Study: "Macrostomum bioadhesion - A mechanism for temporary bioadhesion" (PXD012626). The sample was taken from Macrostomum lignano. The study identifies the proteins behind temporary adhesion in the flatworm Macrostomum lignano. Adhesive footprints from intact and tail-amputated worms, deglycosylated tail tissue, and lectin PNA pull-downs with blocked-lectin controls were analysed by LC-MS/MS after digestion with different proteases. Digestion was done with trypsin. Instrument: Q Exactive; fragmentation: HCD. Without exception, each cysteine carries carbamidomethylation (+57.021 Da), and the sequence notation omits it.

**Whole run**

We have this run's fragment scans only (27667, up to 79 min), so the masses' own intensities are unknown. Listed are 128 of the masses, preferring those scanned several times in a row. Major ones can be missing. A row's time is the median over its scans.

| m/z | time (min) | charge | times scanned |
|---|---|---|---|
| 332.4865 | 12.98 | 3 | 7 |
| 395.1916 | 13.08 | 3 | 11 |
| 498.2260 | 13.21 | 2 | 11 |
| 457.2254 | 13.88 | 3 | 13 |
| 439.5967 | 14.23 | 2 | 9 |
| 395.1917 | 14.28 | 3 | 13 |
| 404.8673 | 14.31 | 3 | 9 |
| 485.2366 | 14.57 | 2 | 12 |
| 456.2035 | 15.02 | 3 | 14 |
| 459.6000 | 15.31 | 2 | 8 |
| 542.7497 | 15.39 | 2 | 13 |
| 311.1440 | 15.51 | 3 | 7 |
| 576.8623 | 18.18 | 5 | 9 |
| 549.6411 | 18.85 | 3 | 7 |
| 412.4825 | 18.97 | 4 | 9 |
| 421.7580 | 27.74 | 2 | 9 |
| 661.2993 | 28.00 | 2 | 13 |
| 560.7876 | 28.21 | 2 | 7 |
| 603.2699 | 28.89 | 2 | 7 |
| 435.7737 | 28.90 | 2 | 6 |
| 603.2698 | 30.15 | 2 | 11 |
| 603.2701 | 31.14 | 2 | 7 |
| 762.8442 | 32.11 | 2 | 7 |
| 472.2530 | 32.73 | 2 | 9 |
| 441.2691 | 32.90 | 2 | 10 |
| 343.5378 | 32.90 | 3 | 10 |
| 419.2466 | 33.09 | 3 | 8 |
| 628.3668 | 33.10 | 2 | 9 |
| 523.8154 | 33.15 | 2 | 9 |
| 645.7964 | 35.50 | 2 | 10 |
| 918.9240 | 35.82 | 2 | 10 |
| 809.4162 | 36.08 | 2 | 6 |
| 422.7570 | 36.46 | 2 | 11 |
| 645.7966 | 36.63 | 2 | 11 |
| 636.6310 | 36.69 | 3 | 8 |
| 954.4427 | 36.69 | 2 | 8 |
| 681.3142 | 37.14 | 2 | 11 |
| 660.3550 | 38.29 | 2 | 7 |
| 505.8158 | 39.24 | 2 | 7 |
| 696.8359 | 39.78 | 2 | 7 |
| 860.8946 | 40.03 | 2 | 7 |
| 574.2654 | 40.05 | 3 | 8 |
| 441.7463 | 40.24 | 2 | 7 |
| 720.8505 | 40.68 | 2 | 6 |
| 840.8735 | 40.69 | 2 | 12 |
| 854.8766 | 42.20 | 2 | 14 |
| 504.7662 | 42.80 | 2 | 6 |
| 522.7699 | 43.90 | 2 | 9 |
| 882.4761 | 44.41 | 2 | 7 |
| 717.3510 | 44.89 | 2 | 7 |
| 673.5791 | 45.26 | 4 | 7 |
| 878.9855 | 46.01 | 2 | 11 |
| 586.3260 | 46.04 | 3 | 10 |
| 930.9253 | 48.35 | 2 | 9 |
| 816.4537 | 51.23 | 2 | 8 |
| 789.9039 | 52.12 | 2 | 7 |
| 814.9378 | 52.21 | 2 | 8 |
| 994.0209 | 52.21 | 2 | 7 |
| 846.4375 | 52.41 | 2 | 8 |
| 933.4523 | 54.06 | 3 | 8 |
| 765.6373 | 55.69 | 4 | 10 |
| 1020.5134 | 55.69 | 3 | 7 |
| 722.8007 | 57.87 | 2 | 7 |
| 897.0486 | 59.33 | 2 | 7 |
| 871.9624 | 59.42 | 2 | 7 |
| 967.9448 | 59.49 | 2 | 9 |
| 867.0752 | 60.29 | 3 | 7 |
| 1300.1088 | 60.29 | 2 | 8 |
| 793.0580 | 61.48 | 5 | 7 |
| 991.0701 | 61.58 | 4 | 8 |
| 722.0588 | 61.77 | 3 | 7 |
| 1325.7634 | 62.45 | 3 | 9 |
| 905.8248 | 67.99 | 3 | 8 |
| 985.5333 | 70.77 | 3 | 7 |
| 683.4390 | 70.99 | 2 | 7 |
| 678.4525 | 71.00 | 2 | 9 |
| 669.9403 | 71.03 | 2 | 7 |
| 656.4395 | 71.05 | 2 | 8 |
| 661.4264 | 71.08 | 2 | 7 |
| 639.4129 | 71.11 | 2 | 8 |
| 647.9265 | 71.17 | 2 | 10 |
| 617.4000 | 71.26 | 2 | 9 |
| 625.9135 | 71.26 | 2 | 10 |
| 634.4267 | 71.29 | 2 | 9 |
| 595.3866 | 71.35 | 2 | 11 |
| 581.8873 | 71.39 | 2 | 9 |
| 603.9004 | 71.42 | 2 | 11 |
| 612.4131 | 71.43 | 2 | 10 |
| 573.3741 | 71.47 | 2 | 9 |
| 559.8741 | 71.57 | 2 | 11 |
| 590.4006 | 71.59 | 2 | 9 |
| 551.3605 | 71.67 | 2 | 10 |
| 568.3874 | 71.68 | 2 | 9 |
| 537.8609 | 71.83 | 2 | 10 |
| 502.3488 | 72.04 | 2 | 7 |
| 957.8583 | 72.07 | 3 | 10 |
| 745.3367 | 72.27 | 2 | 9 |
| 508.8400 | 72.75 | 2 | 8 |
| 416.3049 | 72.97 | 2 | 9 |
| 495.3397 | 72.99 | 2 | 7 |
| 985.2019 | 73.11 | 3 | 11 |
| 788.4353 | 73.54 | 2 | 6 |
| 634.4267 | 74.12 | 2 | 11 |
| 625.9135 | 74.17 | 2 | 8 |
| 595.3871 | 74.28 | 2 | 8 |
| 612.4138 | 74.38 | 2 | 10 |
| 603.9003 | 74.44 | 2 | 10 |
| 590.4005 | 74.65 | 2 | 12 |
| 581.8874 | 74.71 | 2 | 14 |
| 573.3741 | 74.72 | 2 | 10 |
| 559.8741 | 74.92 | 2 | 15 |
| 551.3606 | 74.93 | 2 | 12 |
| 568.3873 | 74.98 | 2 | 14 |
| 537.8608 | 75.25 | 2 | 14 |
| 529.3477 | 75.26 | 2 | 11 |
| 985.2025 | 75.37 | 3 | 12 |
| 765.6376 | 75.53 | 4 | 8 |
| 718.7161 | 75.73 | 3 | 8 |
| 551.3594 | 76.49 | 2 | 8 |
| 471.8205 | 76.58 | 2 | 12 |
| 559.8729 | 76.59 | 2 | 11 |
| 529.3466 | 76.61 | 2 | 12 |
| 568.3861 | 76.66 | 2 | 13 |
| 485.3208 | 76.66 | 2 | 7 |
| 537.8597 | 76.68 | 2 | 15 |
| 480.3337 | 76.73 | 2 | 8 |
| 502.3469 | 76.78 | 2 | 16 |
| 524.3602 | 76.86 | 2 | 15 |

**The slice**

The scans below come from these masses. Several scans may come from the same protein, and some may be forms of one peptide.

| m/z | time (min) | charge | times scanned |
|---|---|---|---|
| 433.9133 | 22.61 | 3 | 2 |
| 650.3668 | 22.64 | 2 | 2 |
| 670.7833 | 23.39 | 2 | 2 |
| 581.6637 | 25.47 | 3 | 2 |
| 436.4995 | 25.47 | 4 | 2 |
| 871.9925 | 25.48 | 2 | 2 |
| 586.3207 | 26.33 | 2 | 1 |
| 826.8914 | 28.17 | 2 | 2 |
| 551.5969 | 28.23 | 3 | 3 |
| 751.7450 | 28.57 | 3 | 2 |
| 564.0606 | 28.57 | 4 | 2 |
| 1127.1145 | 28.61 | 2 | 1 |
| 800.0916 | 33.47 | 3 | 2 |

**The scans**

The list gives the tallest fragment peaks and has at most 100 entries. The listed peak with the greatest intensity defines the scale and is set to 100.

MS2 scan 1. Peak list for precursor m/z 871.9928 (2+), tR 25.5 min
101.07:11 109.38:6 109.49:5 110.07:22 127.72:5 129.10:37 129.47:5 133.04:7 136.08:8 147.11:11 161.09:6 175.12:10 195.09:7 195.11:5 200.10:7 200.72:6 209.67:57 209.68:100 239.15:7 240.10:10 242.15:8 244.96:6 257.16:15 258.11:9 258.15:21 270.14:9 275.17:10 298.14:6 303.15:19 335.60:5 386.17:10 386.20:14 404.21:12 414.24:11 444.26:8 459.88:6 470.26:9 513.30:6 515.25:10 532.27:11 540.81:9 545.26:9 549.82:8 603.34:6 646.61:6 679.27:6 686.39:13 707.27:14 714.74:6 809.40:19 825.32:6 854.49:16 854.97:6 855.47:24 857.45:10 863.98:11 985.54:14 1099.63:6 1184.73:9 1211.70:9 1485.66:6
Peak identities: 129.10 -> y1-H2O, 258.15 -> y2-NH3, 257.16 -> y2-H2O, 386.20 -> y3-H2O, 985.54 -> b9, 686.39 -> b6, 404.21 -> y3, 532.27 -> y4, 101.07 -> imm. Q, 147.11 -> y1, 275.17 -> y2, 515.25 -> y4-NH3, 386.17 -> QEQ internal, 857.45 -> b8, 270.14 -> b3-H2O, 1211.70 -> b11, 540.81 -> b10-H2O^2, 549.82 -> b10^2, 444.26 -> b4, 161.09 -> a2
Proposed sequence: STVRLEGNKLIQEQK (prob. 99%)

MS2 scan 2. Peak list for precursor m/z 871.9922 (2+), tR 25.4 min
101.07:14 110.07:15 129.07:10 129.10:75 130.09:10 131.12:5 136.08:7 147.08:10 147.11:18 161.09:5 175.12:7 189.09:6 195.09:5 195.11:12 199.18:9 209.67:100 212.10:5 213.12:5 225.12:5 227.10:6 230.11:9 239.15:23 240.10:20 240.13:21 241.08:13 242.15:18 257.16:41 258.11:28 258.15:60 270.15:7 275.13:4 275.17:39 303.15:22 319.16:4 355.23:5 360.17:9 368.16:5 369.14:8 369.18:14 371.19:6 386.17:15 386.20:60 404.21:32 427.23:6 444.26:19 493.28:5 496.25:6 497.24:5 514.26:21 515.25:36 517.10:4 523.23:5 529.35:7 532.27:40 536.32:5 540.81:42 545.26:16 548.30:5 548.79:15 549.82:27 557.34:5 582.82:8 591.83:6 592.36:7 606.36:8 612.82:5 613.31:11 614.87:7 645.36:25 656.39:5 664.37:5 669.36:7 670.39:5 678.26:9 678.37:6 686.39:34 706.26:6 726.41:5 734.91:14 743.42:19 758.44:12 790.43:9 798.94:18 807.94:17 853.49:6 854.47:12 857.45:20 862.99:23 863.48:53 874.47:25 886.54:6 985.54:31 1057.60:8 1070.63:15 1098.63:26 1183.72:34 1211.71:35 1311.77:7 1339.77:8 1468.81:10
Same precursor as scan 1 and at about the same time. The peaks in common include scan 1's b8, b9, b10^2, b11, y1, y2, y3 and y4.
Peak identities: 129.10 -> y1-H2O, 258.15 -> y2-NH3, 386.20 -> y3-H2O, 863.48 -> precursor-NH3^2, 540.81 -> b10-H2O^2, 257.16 -> y2-H2O, 532.27 -> y4, 275.17 -> y2, 515.25 -> y4-NH3, 1211.71 -> b11, 1183.72 -> a11, 686.39 -> b6, 404.21 -> y3, 985.54 -> b9, 258.11 -> QE internal, 549.82 -> b10^2, 1098.63 -> b10, 645.36 -> y5, 862.99 -> precursor-H2O^2, 514.26 -> y4-H2O, 857.45 -> b8, 240.10 -> QE-H2O internal, 444.26 -> b4, 798.94 -> b14^2, 242.15 -> IQ internal, 147.11 -> y1, 1070.63 -> a10, 386.17 -> QEQ internal, 101.07 -> imm. Q, 734.91 -> b13^2, 758.44 -> y6, 1468.81 -> b13, 130.09 -> y1-NH3, 790.43 -> b14-NH3^2, 230.11 -> QE-CO internal, 1339.77 -> b12, 1057.60 -> y9, 606.36 -> b11^2, 270.15 -> b3-H2O, 1311.77 -> a12, 529.35 -> a5, 669.36 -> b6-NH3, 371.19 -> IQE internal, 427.23 -> b4-NH3, 886.54 -> y7, 189.09 -> b2, 493.28 -> b9^2, 557.34 -> b5, 670.39 -> b12^2, 161.09 -> a2, 368.16 -> QEQ-H2O internal, 355.23 -> LIQ internal
Proposed sequence: STVRLEGNKLIQEQK (prob. 99%)

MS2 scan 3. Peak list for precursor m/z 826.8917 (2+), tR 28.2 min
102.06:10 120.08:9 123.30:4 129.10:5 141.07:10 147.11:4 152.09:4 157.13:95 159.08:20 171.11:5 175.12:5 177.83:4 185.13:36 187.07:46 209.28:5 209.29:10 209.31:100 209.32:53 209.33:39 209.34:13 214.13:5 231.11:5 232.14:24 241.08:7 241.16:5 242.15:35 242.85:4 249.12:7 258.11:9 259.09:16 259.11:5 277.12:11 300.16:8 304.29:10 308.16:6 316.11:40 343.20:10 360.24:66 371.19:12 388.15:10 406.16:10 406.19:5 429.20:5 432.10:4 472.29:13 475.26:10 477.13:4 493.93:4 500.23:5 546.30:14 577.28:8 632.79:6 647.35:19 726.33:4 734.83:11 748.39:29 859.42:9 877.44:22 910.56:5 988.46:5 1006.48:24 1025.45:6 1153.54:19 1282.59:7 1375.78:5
Peak identities: 157.13 -> a2, 360.24 -> y3, 187.07 -> GE internal, 316.11 -> GEE internal, 185.13 -> b2, 242.15 -> b3, 748.39 -> y7, 1006.48 -> y9, 877.44 -> y8, 159.08 -> GE-CO internal, 1153.54 -> y10, 647.35 -> y6, 259.09 -> EE internal, 546.30 -> y5, 371.19 -> b4, 734.83 -> y13^2, 277.12 -> EF internal, 343.20 -> a4, 102.06 -> imm. E, 475.26 -> y4, 388.15 -> EEF-H2O internal, 406.16 -> EEF internal, 859.42 -> y8-H2O, 120.08 -> imm. F, 577.28 -> y10^2, 300.16 -> LGE internal, 1282.59 -> y11, 241.08 -> EE-H2O internal, 249.12 -> EF-CO internal, 632.79 -> y11-H2O^2, 259.11 -> EF-H2O internal, 429.20 -> LGEE internal, 500.23 -> b5, 988.46 -> y9-H2O, 214.13 -> GR internal, 171.11 -> LG internal, 129.10 -> y1-H2O, 147.11 -> y1
Proposed sequence: ALGEEFEETTADGRK (prob. 99%)

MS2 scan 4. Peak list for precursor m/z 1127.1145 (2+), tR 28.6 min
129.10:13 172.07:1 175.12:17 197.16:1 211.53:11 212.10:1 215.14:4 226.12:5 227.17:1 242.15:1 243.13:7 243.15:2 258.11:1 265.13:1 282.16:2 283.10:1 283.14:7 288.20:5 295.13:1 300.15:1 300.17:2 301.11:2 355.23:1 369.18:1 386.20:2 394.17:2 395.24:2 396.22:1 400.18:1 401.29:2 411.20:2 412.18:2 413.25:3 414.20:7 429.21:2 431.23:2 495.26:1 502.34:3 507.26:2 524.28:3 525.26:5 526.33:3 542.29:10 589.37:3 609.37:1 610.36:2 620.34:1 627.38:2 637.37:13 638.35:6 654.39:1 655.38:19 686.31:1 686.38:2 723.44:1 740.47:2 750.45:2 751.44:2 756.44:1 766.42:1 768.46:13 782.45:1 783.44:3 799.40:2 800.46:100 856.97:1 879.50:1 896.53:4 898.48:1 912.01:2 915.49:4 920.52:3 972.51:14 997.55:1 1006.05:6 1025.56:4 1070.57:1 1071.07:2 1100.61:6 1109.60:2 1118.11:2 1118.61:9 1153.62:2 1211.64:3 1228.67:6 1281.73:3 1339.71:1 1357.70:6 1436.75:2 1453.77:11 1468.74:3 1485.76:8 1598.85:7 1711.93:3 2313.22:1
Peak identities: 800.46 -> y7, 655.38 -> b6, 175.12 -> y1, 972.51 -> y9, 637.37 -> b6-H2O, 768.46 -> b7, 1453.77 -> b13, 542.29 -> b5, 1118.61 -> precursor-NH3^2, 1485.76 -> y13, 1598.85 -> y14, 414.20 -> b4, 243.13 -> b2, 638.35 -> b6-NH3, 1006.05 -> y18^2, 1100.61 -> y10, 1357.70 -> y12, 1228.67 -> y11, 525.26 -> b5-NH3, 288.20 -> y2, 215.14 -> a2, 915.49 -> y8, 1025.56 -> b9, 896.53 -> b8, 1211.64 -> y11-NH3, 1468.74 -> y13-NH3, 524.28 -> b5-H2O, 920.52 -> y16^2, 589.37 -> y5, 502.34 -> y4, 783.44 -> y7-NH3, 1281.73 -> b11, 1711.93 -> y15, 413.25 -> GNKL internal, 429.21 -> EGNK internal, 627.38 -> a6, 401.29 -> y3, 1436.75 -> b13-NH3, 301.11 -> EGN internal, 300.17 -> GNK internal, 751.44 -> b7-NH3, 243.15 -> NK internal, 1071.07 -> y19^2 isotope, 740.47 -> a7, 750.45 -> b7-H2O, 686.38 -> y6-NH3, 1153.62 -> b10, 386.20 -> a4, 912.01 -> y16-NH3^2, 1118.11 -> precursor-H2O^2, 172.07 -> GN internal, 782.45 -> y7-H2O, 242.15 -> IQ internal, 1339.71 -> y12-H2O, 355.23 -> LIQ internal, 400.18 -> PNST internal, 258.11 -> QE internal, 227.17 -> LI internal, 879.50 -> b8-NH3, 1070.57 -> y19^2, 283.10 -> EGN-H2O internal, 212.10 -> PN internal
Proposed sequence: LEGNKLIQEQKGDPNSTIIR (prob. 99%)

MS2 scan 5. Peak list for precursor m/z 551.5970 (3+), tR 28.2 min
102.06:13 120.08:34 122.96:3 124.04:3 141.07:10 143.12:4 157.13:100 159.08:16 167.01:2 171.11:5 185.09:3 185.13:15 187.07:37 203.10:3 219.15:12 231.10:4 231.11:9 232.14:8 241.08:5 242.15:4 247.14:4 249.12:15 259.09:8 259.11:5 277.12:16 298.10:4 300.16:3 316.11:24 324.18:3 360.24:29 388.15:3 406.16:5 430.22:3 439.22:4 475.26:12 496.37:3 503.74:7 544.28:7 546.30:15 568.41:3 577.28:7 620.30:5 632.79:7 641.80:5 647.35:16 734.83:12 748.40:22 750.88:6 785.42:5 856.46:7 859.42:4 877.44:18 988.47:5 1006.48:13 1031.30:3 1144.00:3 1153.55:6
The same neutral mass as scan 3, in a different charge state and at about the same time. Shared peaks include that scan's y5, y6, y7, y8, y9, y10, y10^2 and y13^2.
Peak identities: 157.13 -> a2, 187.07 -> GE internal, 120.08 -> imm. F, 360.24 -> y3, 316.11 -> GEE internal, 748.40 -> y7, 877.44 -> y8, 159.08 -> GE-CO internal, 647.35 -> y6, 277.12 -> EF internal, 249.12 -> EF-CO internal, 185.13 -> b2, 546.30 -> y5, 102.06 -> imm. E, 1006.48 -> y9, 475.26 -> y4, 734.83 -> y13^2, 259.09 -> EE internal, 577.28 -> y10^2, 632.79 -> y11-H2O^2, 503.74 -> y9^2, 1153.55 -> y10, 988.47 -> y9-H2O, 241.08 -> EE-H2O internal, 641.80 -> y11^2, 406.16 -> EEF internal, 171.11 -> LG internal, 259.11 -> EF-H2O internal, 859.42 -> y8-H2O, 231.10 -> ET internal, 298.10 -> GEE-H2O internal, 242.15 -> b3, 143.12 -> LG-CO internal, 439.22 -> y8^2, 430.22 -> y8-H2O^2, 388.15 -> EEF-H2O internal, 324.18 -> y6^2, 185.09 -> TT-H2O internal, 300.16 -> LGE internal, 203.10 -> TT internal
Proposed sequence: ALGEEFEETTADGRK (prob. 99%)

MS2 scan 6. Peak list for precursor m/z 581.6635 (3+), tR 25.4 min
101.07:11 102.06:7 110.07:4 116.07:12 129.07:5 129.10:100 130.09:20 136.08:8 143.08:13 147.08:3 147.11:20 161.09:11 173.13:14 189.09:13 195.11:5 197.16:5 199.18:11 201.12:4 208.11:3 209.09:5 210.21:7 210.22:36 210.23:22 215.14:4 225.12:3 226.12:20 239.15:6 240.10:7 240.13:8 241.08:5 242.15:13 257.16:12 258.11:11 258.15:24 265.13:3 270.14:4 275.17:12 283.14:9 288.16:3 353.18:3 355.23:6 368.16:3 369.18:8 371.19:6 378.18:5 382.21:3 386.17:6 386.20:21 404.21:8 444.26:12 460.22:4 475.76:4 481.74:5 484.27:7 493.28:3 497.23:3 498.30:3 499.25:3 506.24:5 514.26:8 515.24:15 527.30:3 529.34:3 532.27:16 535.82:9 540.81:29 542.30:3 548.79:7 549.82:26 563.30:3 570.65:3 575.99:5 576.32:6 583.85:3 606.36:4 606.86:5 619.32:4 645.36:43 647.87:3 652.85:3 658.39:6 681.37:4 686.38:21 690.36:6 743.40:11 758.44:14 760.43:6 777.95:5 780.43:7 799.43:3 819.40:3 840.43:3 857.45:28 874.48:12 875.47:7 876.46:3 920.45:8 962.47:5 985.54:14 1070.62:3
Same neutral mass as scan 2, in a different charge state and at about the same time. Recurring here: that scan's b10^2, b11^2, y1, y2, y3, y4, y5 and y6.
Peak identities: 129.10 -> y1-H2O, 645.36 -> y5, 540.81 -> b10-H2O^2, 857.45 -> b8, 549.82 -> b10^2, 258.15 -> y2-NH3, 386.20 -> y3-H2O, 686.38 -> b6, 147.11 -> y1, 130.09 -> y1-NH3, 532.27 -> y4, 515.24 -> y4-NH3, 758.44 -> y6, 173.13 -> TV-CO internal, 985.54 -> b9, 242.15 -> IQ internal, 189.09 -> b2, 275.17 -> y2, 257.16 -> y2-H2O, 444.26 -> b4, 743.40 -> b7, 258.11 -> QE internal, 161.09 -> a2, 101.07 -> imm. Q, 404.21 -> y3, 514.26 -> y4-H2O, 240.10 -> QE-H2O internal, 102.06 -> imm. E, 484.27 -> b9-H2O^2, 576.32 -> precursor-NH3^3 isotope, 371.19 -> IQE internal, 386.17 -> QEQ internal, 658.39 -> a6, 355.23 -> LIQ internal, 575.99 -> precursor-NH3^3, 606.86 -> b11^2 isotope, 777.95 -> y13^2, 270.14 -> b3-H2O, 201.12 -> TV internal, 606.36 -> b11^2, 368.16 -> QEQ-H2O internal, 840.43 -> b8-NH3, 288.16 -> b3, 353.18 -> IQE-H2O internal, 493.28 -> b9^2, 499.25 -> IQEQ internal, 498.30 -> VRLE internal
Proposed sequence: STVRLEGNKLIQEQK (prob. 99%)

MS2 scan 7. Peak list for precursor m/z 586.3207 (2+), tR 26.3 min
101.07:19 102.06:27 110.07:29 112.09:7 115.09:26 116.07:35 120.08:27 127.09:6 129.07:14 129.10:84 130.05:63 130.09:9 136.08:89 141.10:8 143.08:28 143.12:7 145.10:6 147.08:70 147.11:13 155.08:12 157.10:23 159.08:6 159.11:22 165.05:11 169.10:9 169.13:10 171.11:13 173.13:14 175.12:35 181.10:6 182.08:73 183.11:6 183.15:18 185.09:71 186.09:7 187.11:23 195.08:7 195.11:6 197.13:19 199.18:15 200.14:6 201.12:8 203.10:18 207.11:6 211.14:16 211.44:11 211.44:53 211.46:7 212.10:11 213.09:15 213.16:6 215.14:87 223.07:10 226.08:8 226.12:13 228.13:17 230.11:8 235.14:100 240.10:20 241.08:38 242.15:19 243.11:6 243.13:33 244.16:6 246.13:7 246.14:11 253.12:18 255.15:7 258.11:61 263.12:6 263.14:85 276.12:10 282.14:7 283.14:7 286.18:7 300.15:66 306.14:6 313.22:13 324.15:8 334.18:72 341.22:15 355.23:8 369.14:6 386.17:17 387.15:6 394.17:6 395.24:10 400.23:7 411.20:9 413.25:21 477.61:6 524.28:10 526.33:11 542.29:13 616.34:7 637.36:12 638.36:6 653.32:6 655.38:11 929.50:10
Relative to scan 4, this peptide measures about 1081.59 Da lighter. The peaks in common include that scan's b2, b5 and b6. Moved by the same mass: that scan's y11 to 147.08 (y1 here), y12 to 276.12 (y2 here).
Peak identities: 215.14 -> a2, 263.14 -> b5-NH3^2, 147.08 -> y1, 300.15 -> b3, 130.05 -> y1-NH3, 258.11 -> y2-H2O, 243.13 -> b2, 102.06 -> imm. E, 413.25 -> GNKL internal, 101.07 -> imm. Q, 386.17 -> y3-H2O, 129.07 -> y1-H2O, 542.29 -> b5, 637.36 -> b6-H2O, 655.38 -> b6, 524.28 -> b5-H2O, 929.50 -> y8, 276.12 -> y2, 355.23 -> LIQ internal, 282.14 -> b3-H2O, 387.15 -> y3-NH3
Proposed sequence: LEGNKLIQEQ (prob. 99%)

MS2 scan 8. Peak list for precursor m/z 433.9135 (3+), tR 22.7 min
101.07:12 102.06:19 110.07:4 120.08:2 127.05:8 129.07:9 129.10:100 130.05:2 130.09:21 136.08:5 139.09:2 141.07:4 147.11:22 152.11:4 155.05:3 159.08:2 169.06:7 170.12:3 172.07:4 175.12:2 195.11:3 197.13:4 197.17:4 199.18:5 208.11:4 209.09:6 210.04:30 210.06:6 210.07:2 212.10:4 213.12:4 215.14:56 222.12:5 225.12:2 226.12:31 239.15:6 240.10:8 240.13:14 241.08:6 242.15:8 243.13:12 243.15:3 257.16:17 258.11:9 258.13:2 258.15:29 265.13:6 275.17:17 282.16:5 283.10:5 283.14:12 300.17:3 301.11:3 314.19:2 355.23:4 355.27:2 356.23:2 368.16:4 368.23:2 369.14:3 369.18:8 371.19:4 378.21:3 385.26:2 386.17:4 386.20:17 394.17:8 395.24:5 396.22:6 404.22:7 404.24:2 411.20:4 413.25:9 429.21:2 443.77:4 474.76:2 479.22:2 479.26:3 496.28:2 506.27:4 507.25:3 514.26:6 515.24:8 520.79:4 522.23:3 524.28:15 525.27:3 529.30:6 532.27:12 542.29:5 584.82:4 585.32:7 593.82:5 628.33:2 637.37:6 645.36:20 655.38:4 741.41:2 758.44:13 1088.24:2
Relative to scan 7, the neutral mass is about 128.09 Da heavier. The peaks in common include that scan's b2, b5 and b6. Shifted by that mass: that scan's y1 to 275.17 (y2 here), y2 to 404.22 (y3 here).
Peak identities: 129.10 -> y1-H2O, 215.14 -> a2, 258.15 -> y2-NH3, 147.11 -> y1, 130.09 -> y1-NH3, 645.36 -> y5, 102.06 -> imm. E, 275.17 -> y2, 257.16 -> y2-H2O, 386.20 -> y3-H2O, 524.28 -> b5-H2O, 758.44 -> y6, 101.07 -> imm. Q, 243.13 -> b2, 532.27 -> y4, 413.25 -> GNKL internal, 515.24 -> y4-NH3, 404.22 -> y3, 529.30 -> y9^2, 514.26 -> y4-H2O, 637.37 -> b6-H2O, 542.29 -> b5, 283.10 -> EGN-H2O internal, 593.82 -> y10^2, 371.19 -> IQE internal, 443.77 -> y7^2, 655.38 -> b6, 386.17 -> QEQ internal, 584.82 -> y10-H2O^2, 368.16 -> QEQ-H2O internal, 355.23 -> LIQ internal, 520.79 -> y9-NH3^2, 525.27 -> b5-NH3, 300.17 -> GNK internal, 301.11 -> EGN internal, 225.12 -> b2-H2O, 628.33 -> y5-NH3, 429.21 -> EGNK internal, 741.41 -> y6-NH3, 355.27 -> KLI internal, 356.23 -> NKL internal
Proposed sequence: LEGNKLIQEQK (prob. 99%)

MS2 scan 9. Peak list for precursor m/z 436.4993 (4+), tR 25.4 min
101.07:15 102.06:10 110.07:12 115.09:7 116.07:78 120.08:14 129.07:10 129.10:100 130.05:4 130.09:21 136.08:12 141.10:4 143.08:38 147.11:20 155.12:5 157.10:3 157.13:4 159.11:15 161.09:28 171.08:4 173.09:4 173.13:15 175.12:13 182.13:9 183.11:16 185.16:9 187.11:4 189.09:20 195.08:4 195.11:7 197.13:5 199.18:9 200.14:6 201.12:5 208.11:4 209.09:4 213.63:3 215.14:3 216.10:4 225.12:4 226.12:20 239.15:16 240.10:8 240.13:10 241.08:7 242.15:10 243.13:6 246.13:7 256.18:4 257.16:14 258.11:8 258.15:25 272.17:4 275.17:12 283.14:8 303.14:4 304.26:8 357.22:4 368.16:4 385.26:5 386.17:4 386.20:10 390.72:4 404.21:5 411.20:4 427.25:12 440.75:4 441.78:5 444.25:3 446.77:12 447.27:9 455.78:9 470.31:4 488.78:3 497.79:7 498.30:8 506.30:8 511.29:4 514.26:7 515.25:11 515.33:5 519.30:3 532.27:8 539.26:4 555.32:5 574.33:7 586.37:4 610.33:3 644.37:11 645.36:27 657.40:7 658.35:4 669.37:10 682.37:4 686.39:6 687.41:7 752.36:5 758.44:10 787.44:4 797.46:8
The same neutral mass as scan 6, in a different charge state and at about the same time. Shared peaks include that scan's b2, b4, y1, y2, y3, y4, y5 and y6.
Peak identities: 129.10 -> y1-H2O, 161.09 -> a2, 645.36 -> y5, 258.15 -> y2-NH3, 130.09 -> y1-NH3, 147.11 -> y1, 189.09 -> b2, 101.07 -> imm. Q, 257.16 -> y2-H2O, 275.17 -> y2, 515.25 -> y4-NH3, 386.20 -> y3-H2O, 758.44 -> y6, 102.06 -> imm. E, 532.27 -> y4, 498.30 -> VRLE internal, 514.26 -> y4-H2O, 404.21 -> y3, 357.22 -> TVR internal, 171.08 -> b2-H2O, 386.17 -> QEQ internal, 368.16 -> QEQ-H2O internal, 470.31 -> TVRL internal, 213.63 -> b4-H2O^2, 444.25 -> b4
Proposed sequence: STVRLEGNKLIQEQK (prob. 99%)

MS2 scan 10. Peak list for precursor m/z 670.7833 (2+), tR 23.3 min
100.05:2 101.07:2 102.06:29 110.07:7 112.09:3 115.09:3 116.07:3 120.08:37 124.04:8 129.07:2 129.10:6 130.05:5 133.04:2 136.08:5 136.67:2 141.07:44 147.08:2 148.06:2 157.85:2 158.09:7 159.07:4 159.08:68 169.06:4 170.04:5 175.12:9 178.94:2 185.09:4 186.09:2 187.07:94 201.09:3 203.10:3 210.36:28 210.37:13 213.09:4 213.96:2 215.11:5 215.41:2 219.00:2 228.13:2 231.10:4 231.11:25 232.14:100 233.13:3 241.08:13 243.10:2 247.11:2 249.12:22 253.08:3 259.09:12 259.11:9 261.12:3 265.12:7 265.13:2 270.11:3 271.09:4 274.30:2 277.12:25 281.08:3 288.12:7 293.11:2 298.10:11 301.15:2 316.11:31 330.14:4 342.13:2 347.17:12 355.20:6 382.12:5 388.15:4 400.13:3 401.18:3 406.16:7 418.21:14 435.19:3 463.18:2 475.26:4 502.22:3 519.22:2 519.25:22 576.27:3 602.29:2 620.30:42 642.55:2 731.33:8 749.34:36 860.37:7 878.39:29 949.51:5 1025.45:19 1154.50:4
Peak identities: 232.14 -> y2, 187.07 -> b2, 159.08 -> a2, 620.30 -> y6, 120.08 -> imm. F, 749.34 -> y7, 316.11 -> b3, 102.06 -> imm. E, 878.39 -> y8, 277.12 -> EF internal, 249.12 -> EF-CO internal, 519.25 -> y5, 1025.45 -> y9, 418.21 -> y4, 241.08 -> EE-H2O internal, 259.09 -> EE internal, 347.17 -> y3, 298.10 -> b3-H2O, 259.11 -> EF-H2O internal, 175.12 -> y1, 731.33 -> y7-H2O, 158.09 -> y1-NH3, 288.12 -> a3, 860.37 -> y8-H2O, 406.16 -> EEF internal, 215.11 -> y2-NH3, 330.14 -> y3-NH3, 169.06 -> b2-H2O, 388.15 -> EEF-H2O internal, 213.09 -> ET-H2O internal, 231.10 -> ET internal, 1154.50 -> y10, 185.09 -> TT-H2O internal, 112.09 -> imm. R-NH3, 502.22 -> y5-NH3, 435.19 -> a4, 203.10 -> TT internal, 401.18 -> y4-NH3, 602.29 -> y6-H2O, 463.18 -> b4
Proposed sequence: GEEFEETTADGR (prob. 99%)

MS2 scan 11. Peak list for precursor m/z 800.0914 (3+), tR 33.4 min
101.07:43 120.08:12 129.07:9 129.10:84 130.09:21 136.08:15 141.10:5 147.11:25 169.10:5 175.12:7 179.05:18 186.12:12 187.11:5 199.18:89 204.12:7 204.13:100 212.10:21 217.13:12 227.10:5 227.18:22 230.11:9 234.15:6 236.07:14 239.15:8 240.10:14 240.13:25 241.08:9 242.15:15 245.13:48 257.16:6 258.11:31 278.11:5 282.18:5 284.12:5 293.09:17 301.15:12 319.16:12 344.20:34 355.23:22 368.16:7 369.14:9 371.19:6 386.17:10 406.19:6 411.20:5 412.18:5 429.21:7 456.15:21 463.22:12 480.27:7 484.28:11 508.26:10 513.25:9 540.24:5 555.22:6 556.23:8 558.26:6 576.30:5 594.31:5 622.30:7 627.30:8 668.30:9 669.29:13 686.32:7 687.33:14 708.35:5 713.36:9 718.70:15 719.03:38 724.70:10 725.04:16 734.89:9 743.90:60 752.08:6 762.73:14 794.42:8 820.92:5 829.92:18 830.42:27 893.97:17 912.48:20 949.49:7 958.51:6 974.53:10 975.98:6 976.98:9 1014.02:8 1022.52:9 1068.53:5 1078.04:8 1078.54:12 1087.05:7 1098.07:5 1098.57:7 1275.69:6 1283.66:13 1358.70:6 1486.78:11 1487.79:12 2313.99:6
Peak identities: 204.13 -> y2, 199.18 -> a2, 129.10 -> y1-H2O, 743.90 -> y14^2, 101.07 -> imm. Q, 830.42 -> y16^2 isotope, 147.11 -> y1, 355.23 -> b3, 227.18 -> b2, 130.09 -> y1-NH3, 912.48 -> b8, 829.92 -> y16^2, 893.97 -> y17^2, 725.04 -> y20^3 isotope, 687.33 -> y7-H2O, 186.12 -> y2-H2O, 1487.79 -> y14 isotope, 319.16 -> y3, 1078.54 -> y20-NH3^2 isotope, 301.15 -> y3-H2O, 463.22 -> y5, 484.28 -> b4, 1486.78 -> y14, 974.53 -> y9, 386.17 -> QEQ internal, 724.70 -> y20^3, 734.89 -> y14-H2O^2, 1022.52 -> y19^2, 1078.04 -> y20-NH3^2, 794.42 -> precursor-NH3^3, 429.21 -> QKGD internal, 1098.57 -> b20^2 isotope, 368.16 -> QEQ-H2O internal, 949.49 -> y18-NH3^2, 1275.69 -> y12, 406.19 -> y4, 371.19 -> IQE internal, 820.92 -> y16-H2O^2, 187.11 -> y2-NH3, 1098.07 -> b20^2, 576.30 -> y6
Proposed sequence: LIQEQKGDPNSTIIRELGSDGK (prob. 99%)

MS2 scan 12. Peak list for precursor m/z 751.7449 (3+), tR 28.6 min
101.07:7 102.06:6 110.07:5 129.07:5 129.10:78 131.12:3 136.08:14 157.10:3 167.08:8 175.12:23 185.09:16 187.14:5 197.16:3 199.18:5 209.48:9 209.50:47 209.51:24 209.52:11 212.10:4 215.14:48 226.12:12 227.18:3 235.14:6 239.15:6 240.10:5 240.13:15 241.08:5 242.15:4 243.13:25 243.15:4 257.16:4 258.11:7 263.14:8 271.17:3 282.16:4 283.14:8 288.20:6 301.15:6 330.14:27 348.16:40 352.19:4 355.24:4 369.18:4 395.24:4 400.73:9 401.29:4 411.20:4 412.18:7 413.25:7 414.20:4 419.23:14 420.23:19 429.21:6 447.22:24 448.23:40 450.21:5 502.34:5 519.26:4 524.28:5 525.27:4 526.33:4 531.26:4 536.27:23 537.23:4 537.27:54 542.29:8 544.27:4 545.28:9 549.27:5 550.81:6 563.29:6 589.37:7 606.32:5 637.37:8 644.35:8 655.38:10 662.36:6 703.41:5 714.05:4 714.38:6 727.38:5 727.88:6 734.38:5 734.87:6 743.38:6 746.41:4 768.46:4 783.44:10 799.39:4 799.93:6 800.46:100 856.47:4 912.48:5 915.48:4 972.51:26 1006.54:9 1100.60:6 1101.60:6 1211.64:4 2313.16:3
Same neutral mass as scan 4, in a different charge state and at about the same time. Recurring here: that scan's y2, y3, y4, y5, y7, y8, y9 and y10.
Peak identities: 800.46 -> y7, 215.14 -> a2, 972.51 -> y9, 243.13 -> b2, 175.12 -> y1, 655.38 -> b6, 783.44 -> y7-NH3, 400.73 -> y7^2, 263.14 -> b5-NH3^2, 542.29 -> b5, 637.37 -> b6-H2O, 589.37 -> y5, 101.07 -> imm. Q, 413.25 -> GNKL internal, 1101.60 -> y10 isotope, 429.21 -> EGNK internal, 799.93 -> y14^2, 102.06 -> imm. E, 727.88 -> b13^2 isotope, 550.81 -> y10^2, 734.87 -> y13-NH3^2, 301.15 -> KGD internal, 1100.60 -> y10, 743.38 -> y13^2, 714.38 -> y19^3 isotope, 288.20 -> y2, 524.28 -> b5-H2O, 703.41 -> y6, 606.32 -> y11-NH3^2, 727.38 -> b13^2, 734.38 -> y13-H2O^2, 502.34 -> y4, 1211.64 -> y11-NH3, 856.47 -> y15^2, 768.46 -> b7, 401.29 -> y3, 414.20 -> b4, 525.27 -> b5-NH3, 355.24 -> LIQ internal, 714.05 -> y19^3, 915.48 -> y8, 271.17 -> y2-NH3
Proposed sequence: LEGNKLIQEQKGDPNSTIIR (prob. 99%)

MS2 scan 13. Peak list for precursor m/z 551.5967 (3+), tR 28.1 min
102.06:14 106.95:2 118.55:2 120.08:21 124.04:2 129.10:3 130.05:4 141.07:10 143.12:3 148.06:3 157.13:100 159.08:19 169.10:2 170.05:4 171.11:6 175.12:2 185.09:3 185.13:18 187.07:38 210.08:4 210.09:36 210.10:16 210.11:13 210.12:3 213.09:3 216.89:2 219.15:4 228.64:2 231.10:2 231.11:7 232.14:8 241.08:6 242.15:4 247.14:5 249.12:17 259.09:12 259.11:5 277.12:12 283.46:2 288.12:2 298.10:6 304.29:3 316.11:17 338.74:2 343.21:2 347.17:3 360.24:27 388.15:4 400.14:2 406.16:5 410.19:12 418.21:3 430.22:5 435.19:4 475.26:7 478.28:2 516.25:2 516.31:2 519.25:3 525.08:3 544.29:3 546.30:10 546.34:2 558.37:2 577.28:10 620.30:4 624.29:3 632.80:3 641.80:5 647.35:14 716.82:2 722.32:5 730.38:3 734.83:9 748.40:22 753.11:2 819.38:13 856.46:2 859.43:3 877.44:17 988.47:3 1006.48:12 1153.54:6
The same neutral mass as scan 3, at another charge and at about the same time. Shared peaks include scan 3's y5, y6, y7, y8, y9, y10, y10^2 and y13^2.
Peak identities: 157.13 -> a2, 187.07 -> GE internal, 360.24 -> y3, 748.40 -> y7, 120.08 -> imm. F, 159.08 -> GE-CO internal, 185.13 -> b2, 877.44 -> y8, 316.11 -> GEE internal, 249.12 -> EF-CO internal, 647.35 -> y6, 102.06 -> imm. E, 277.12 -> EF internal, 1006.48 -> y9, 259.09 -> EE internal, 546.30 -> y5, 577.28 -> y10^2, 734.83 -> y13^2, 475.26 -> y4, 298.10 -> GEE-H2O internal, 171.11 -> LG internal, 241.08 -> EE-H2O internal, 1153.54 -> y10, 430.22 -> y8-H2O^2, 406.16 -> EEF internal, 259.11 -> EF-H2O internal, 641.80 -> y11^2, 388.15 -> EEF-H2O internal, 242.15 -> b3, 859.43 -> y8-H2O, 632.80 -> y11-H2O^2, 129.10 -> y1-H2O, 988.47 -> y9-H2O, 730.38 -> y7-H2O, 143.12 -> LG-CO internal, 213.09 -> ET-H2O internal, 288.12 -> TAD internal, 343.21 -> y3-NH3, 231.10 -> ET internal
Proposed sequence: ALGEEFEETTADGRK (prob. 99%)

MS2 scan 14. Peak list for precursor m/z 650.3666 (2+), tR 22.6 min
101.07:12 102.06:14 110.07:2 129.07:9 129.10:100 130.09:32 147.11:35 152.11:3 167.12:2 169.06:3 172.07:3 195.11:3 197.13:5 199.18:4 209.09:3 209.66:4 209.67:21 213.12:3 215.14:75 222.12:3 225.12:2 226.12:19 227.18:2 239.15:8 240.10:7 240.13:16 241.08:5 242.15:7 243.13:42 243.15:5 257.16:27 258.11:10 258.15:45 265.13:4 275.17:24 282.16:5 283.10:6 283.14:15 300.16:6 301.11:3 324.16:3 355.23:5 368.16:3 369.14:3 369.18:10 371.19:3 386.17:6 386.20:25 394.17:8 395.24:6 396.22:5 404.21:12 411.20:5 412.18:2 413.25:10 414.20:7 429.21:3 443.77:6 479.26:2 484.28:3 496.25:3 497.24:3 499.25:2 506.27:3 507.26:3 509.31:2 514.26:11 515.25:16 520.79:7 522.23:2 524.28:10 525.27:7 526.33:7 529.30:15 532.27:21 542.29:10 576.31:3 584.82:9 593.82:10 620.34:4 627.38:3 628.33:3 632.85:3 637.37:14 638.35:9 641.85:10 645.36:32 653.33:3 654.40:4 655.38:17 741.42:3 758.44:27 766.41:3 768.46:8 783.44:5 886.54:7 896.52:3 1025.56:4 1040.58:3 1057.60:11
Same neutral mass as scan 8, in a different charge state and at about the same time. The peaks in common include that scan's y2, y3, y4, y5, y6, y7^2, y9^2 and y10^2.
Peak identities: 129.10 -> y1-H2O, 215.14 -> a2, 258.15 -> y2-NH3, 243.13 -> b2, 147.11 -> y1, 645.36 -> y5, 130.09 -> y1-NH3, 257.16 -> y2-H2O, 758.44 -> y6, 386.20 -> y3-H2O, 275.17 -> y2, 532.27 -> y4, 655.38 -> b6, 515.25 -> y4-NH3, 529.30 -> y9^2, 637.37 -> b6-H2O, 102.06 -> imm. E, 101.07 -> imm. Q, 404.21 -> y3, 1057.60 -> y9, 514.26 -> y4-H2O, 413.25 -> GNKL internal, 593.82 -> y10^2, 258.11 -> QE internal, 524.28 -> b5-H2O, 641.85 -> precursor-NH3^2, 542.29 -> b5, 584.82 -> y10-H2O^2, 638.35 -> b6-NH3, 768.46 -> b7, 414.20 -> b4, 886.54 -> y7, 520.79 -> y9-NH3^2, 242.15 -> IQ internal, 525.27 -> b5-NH3, 240.10 -> QE-H2O internal, 283.10 -> EGN-H2O internal, 386.17 -> QEQ internal, 300.16 -> b3, 443.77 -> y7^2, 355.23 -> LIQ internal, 243.15 -> NK internal, 1025.56 -> b9, 199.18 -> LI-CO internal, 301.11 -> EGN internal, 484.28 -> LIQE internal, 368.16 -> QEQ-H2O internal, 627.38 -> a6, 371.19 -> IQE internal, 172.07 -> GN internal, 741.42 -> y6-NH3, 1040.58 -> y9-NH3, 429.21 -> EGNK internal, 896.52 -> b8, 628.33 -> y5-NH3, 225.12 -> b2-H2O, 227.18 -> LI internal, 499.25 -> IQEQ internal
Proposed sequence: LEGNKLIQEQK (prob. 99%)

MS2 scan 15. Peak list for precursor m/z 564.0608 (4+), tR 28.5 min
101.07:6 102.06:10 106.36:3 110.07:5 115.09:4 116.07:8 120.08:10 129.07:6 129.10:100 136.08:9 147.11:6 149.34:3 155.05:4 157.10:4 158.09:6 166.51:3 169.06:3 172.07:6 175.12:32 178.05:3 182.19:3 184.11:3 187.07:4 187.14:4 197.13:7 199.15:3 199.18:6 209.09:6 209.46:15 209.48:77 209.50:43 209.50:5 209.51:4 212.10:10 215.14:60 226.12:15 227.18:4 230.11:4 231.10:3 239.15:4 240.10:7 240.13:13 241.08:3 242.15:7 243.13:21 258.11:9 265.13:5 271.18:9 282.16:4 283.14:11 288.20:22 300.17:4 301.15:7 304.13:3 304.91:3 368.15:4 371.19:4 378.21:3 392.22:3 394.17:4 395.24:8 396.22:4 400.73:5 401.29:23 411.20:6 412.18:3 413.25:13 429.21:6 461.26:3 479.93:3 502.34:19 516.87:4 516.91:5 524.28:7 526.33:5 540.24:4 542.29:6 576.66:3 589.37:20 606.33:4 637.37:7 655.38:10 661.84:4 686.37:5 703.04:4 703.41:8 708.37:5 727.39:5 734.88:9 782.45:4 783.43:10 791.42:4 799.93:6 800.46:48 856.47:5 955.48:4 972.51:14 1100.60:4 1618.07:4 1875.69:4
Same neutral mass as scan 4, at another charge and at about the same time. The peaks in common include that scan's y1, y2, y3, y4, y5, y7, y9 and y10.
Peak identities: 215.14 -> a2, 800.46 -> y7, 175.12 -> y1, 401.29 -> y3, 288.20 -> y2, 243.13 -> b2, 589.37 -> y5, 502.34 -> y4, 972.51 -> y9, 413.25 -> GNKL internal, 655.38 -> b6, 102.06 -> imm. E, 783.43 -> y7-NH3, 734.88 -> y13-NH3^2, 271.18 -> y2-NH3, 703.41 -> y6, 524.28 -> b5-H2O, 301.15 -> KGD internal, 637.37 -> b6-H2O, 101.07 -> imm. Q, 158.09 -> y1-NH3, 799.93 -> y14^2, 429.21 -> EGNK internal, 542.29 -> b5, 400.73 -> y7^2, 856.47 -> y15^2, 686.37 -> y6-NH3, 727.39 -> b13^2, 782.45 -> y7-H2O, 606.33 -> y11-NH3^2, 791.42 -> y14-NH3^2, 371.19 -> IQE internal, 955.48 -> y9-NH3, 1100.60 -> y10, 300.17 -> GNK internal, 392.22 -> y7-NH3^2
Proposed sequence: LEGNKLIQEQKGDPNSTIIR (prob. 99%)

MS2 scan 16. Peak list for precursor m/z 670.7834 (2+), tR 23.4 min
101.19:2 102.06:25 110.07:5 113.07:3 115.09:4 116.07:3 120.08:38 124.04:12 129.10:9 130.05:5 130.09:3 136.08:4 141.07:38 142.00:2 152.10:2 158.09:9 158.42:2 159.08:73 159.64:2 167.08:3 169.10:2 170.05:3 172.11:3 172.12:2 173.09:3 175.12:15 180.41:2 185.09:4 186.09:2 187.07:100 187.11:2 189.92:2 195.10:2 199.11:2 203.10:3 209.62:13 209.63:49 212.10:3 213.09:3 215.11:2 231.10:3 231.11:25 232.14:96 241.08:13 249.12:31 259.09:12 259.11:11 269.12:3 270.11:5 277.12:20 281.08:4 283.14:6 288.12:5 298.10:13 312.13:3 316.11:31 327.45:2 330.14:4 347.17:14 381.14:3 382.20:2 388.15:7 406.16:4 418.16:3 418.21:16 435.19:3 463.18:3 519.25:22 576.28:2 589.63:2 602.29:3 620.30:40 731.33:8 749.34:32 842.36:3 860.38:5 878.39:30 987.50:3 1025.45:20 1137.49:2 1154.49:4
The same precursor as scan 10 and at about the same time. The peaks in common include that scan's y3, y4, y5, y6, y7, y8, y9 and y10.
Peak identities: 187.07 -> b2, 232.14 -> y2, 159.08 -> a2, 620.30 -> y6, 120.08 -> imm. F, 749.34 -> y7, 249.12 -> EF-CO internal, 316.11 -> b3, 878.39 -> y8, 102.06 -> imm. E, 519.25 -> y5, 1025.45 -> y9, 277.12 -> EF internal, 418.21 -> y4, 175.12 -> y1, 347.17 -> y3, 241.08 -> EE-H2O internal, 298.10 -> b3-H2O, 259.09 -> EE internal, 259.11 -> EF-H2O internal, 158.09 -> y1-NH3, 731.33 -> y7-H2O, 388.15 -> EEF-H2O internal, 288.12 -> a3, 860.38 -> y8-H2O, 406.16 -> EEF internal, 185.09 -> TT-H2O internal, 1154.49 -> y10, 330.14 -> y3-NH3, 435.19 -> a4, 203.10 -> TT internal, 231.10 -> ET internal, 173.09 -> TA internal, 602.29 -> y6-H2O, 213.09 -> ET-H2O internal, 463.18 -> b4, 215.11 -> y2-NH3
Proposed sequence: GEEFEETTADGR (prob. 99%)

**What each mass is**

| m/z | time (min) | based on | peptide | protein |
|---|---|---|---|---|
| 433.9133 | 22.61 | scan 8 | LEGNKLIQEQK | FABP domain-containing protein (A0A1I8IW94) |
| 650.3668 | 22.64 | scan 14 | LEGNKLIQEQK | FABP domain-containing protein (A0A1I8IW94) |
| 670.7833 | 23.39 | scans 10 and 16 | GEEFEETTADGR | FABP domain-containing protein (A0A1I8IW94) |
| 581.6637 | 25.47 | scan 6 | STVRLEGNKLIQEQK | FABP domain-containing protein (A0A1I8IW94) |
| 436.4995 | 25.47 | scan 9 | STVRLEGNKLIQEQK | FABP domain-containing protein (A0A1I8IW94) |
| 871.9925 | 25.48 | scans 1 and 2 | STVRLEGNKLIQEQK | FABP domain-containing protein (A0A1I8IW94) |
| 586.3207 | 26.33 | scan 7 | LEGNKLIQEQ | FABP domain-containing protein (A0A1I8IW94) |
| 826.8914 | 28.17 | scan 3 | ALGEEFEETTADGRK | FABP domain-containing protein (A0A1I8IW94) |
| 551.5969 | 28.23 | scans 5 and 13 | ALGEEFEETTADGRK | FABP domain-containing protein (A0A1I8IW94) |
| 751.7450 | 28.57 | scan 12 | LEGNKLIQEQKGDPNSTIIR | FABP domain-containing protein (A0A1I8IW94) |
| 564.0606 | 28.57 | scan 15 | LEGNKLIQEQKGDPNSTIIR | FABP domain-containing protein (A0A1I8IW94) |
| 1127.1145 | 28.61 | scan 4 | LEGNKLIQEQKGDPNSTIIR | FABP domain-containing protein (A0A1I8IW94) |
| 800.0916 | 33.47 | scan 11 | LIQEQKGDPNSTIIRELGSDGK | FABP domain-containing protein (A0A1I8IW94) |

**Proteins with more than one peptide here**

- Scans 1, 2, 3, 4, 5, 6, 7, 8, 9, 10, 11, 12, 13, 14, 15 and 16: 7 peptides of FABP domain-containing protein (A0A1I8IW94). These scans cover residues 256-270 and 273-303 of its 790 residues.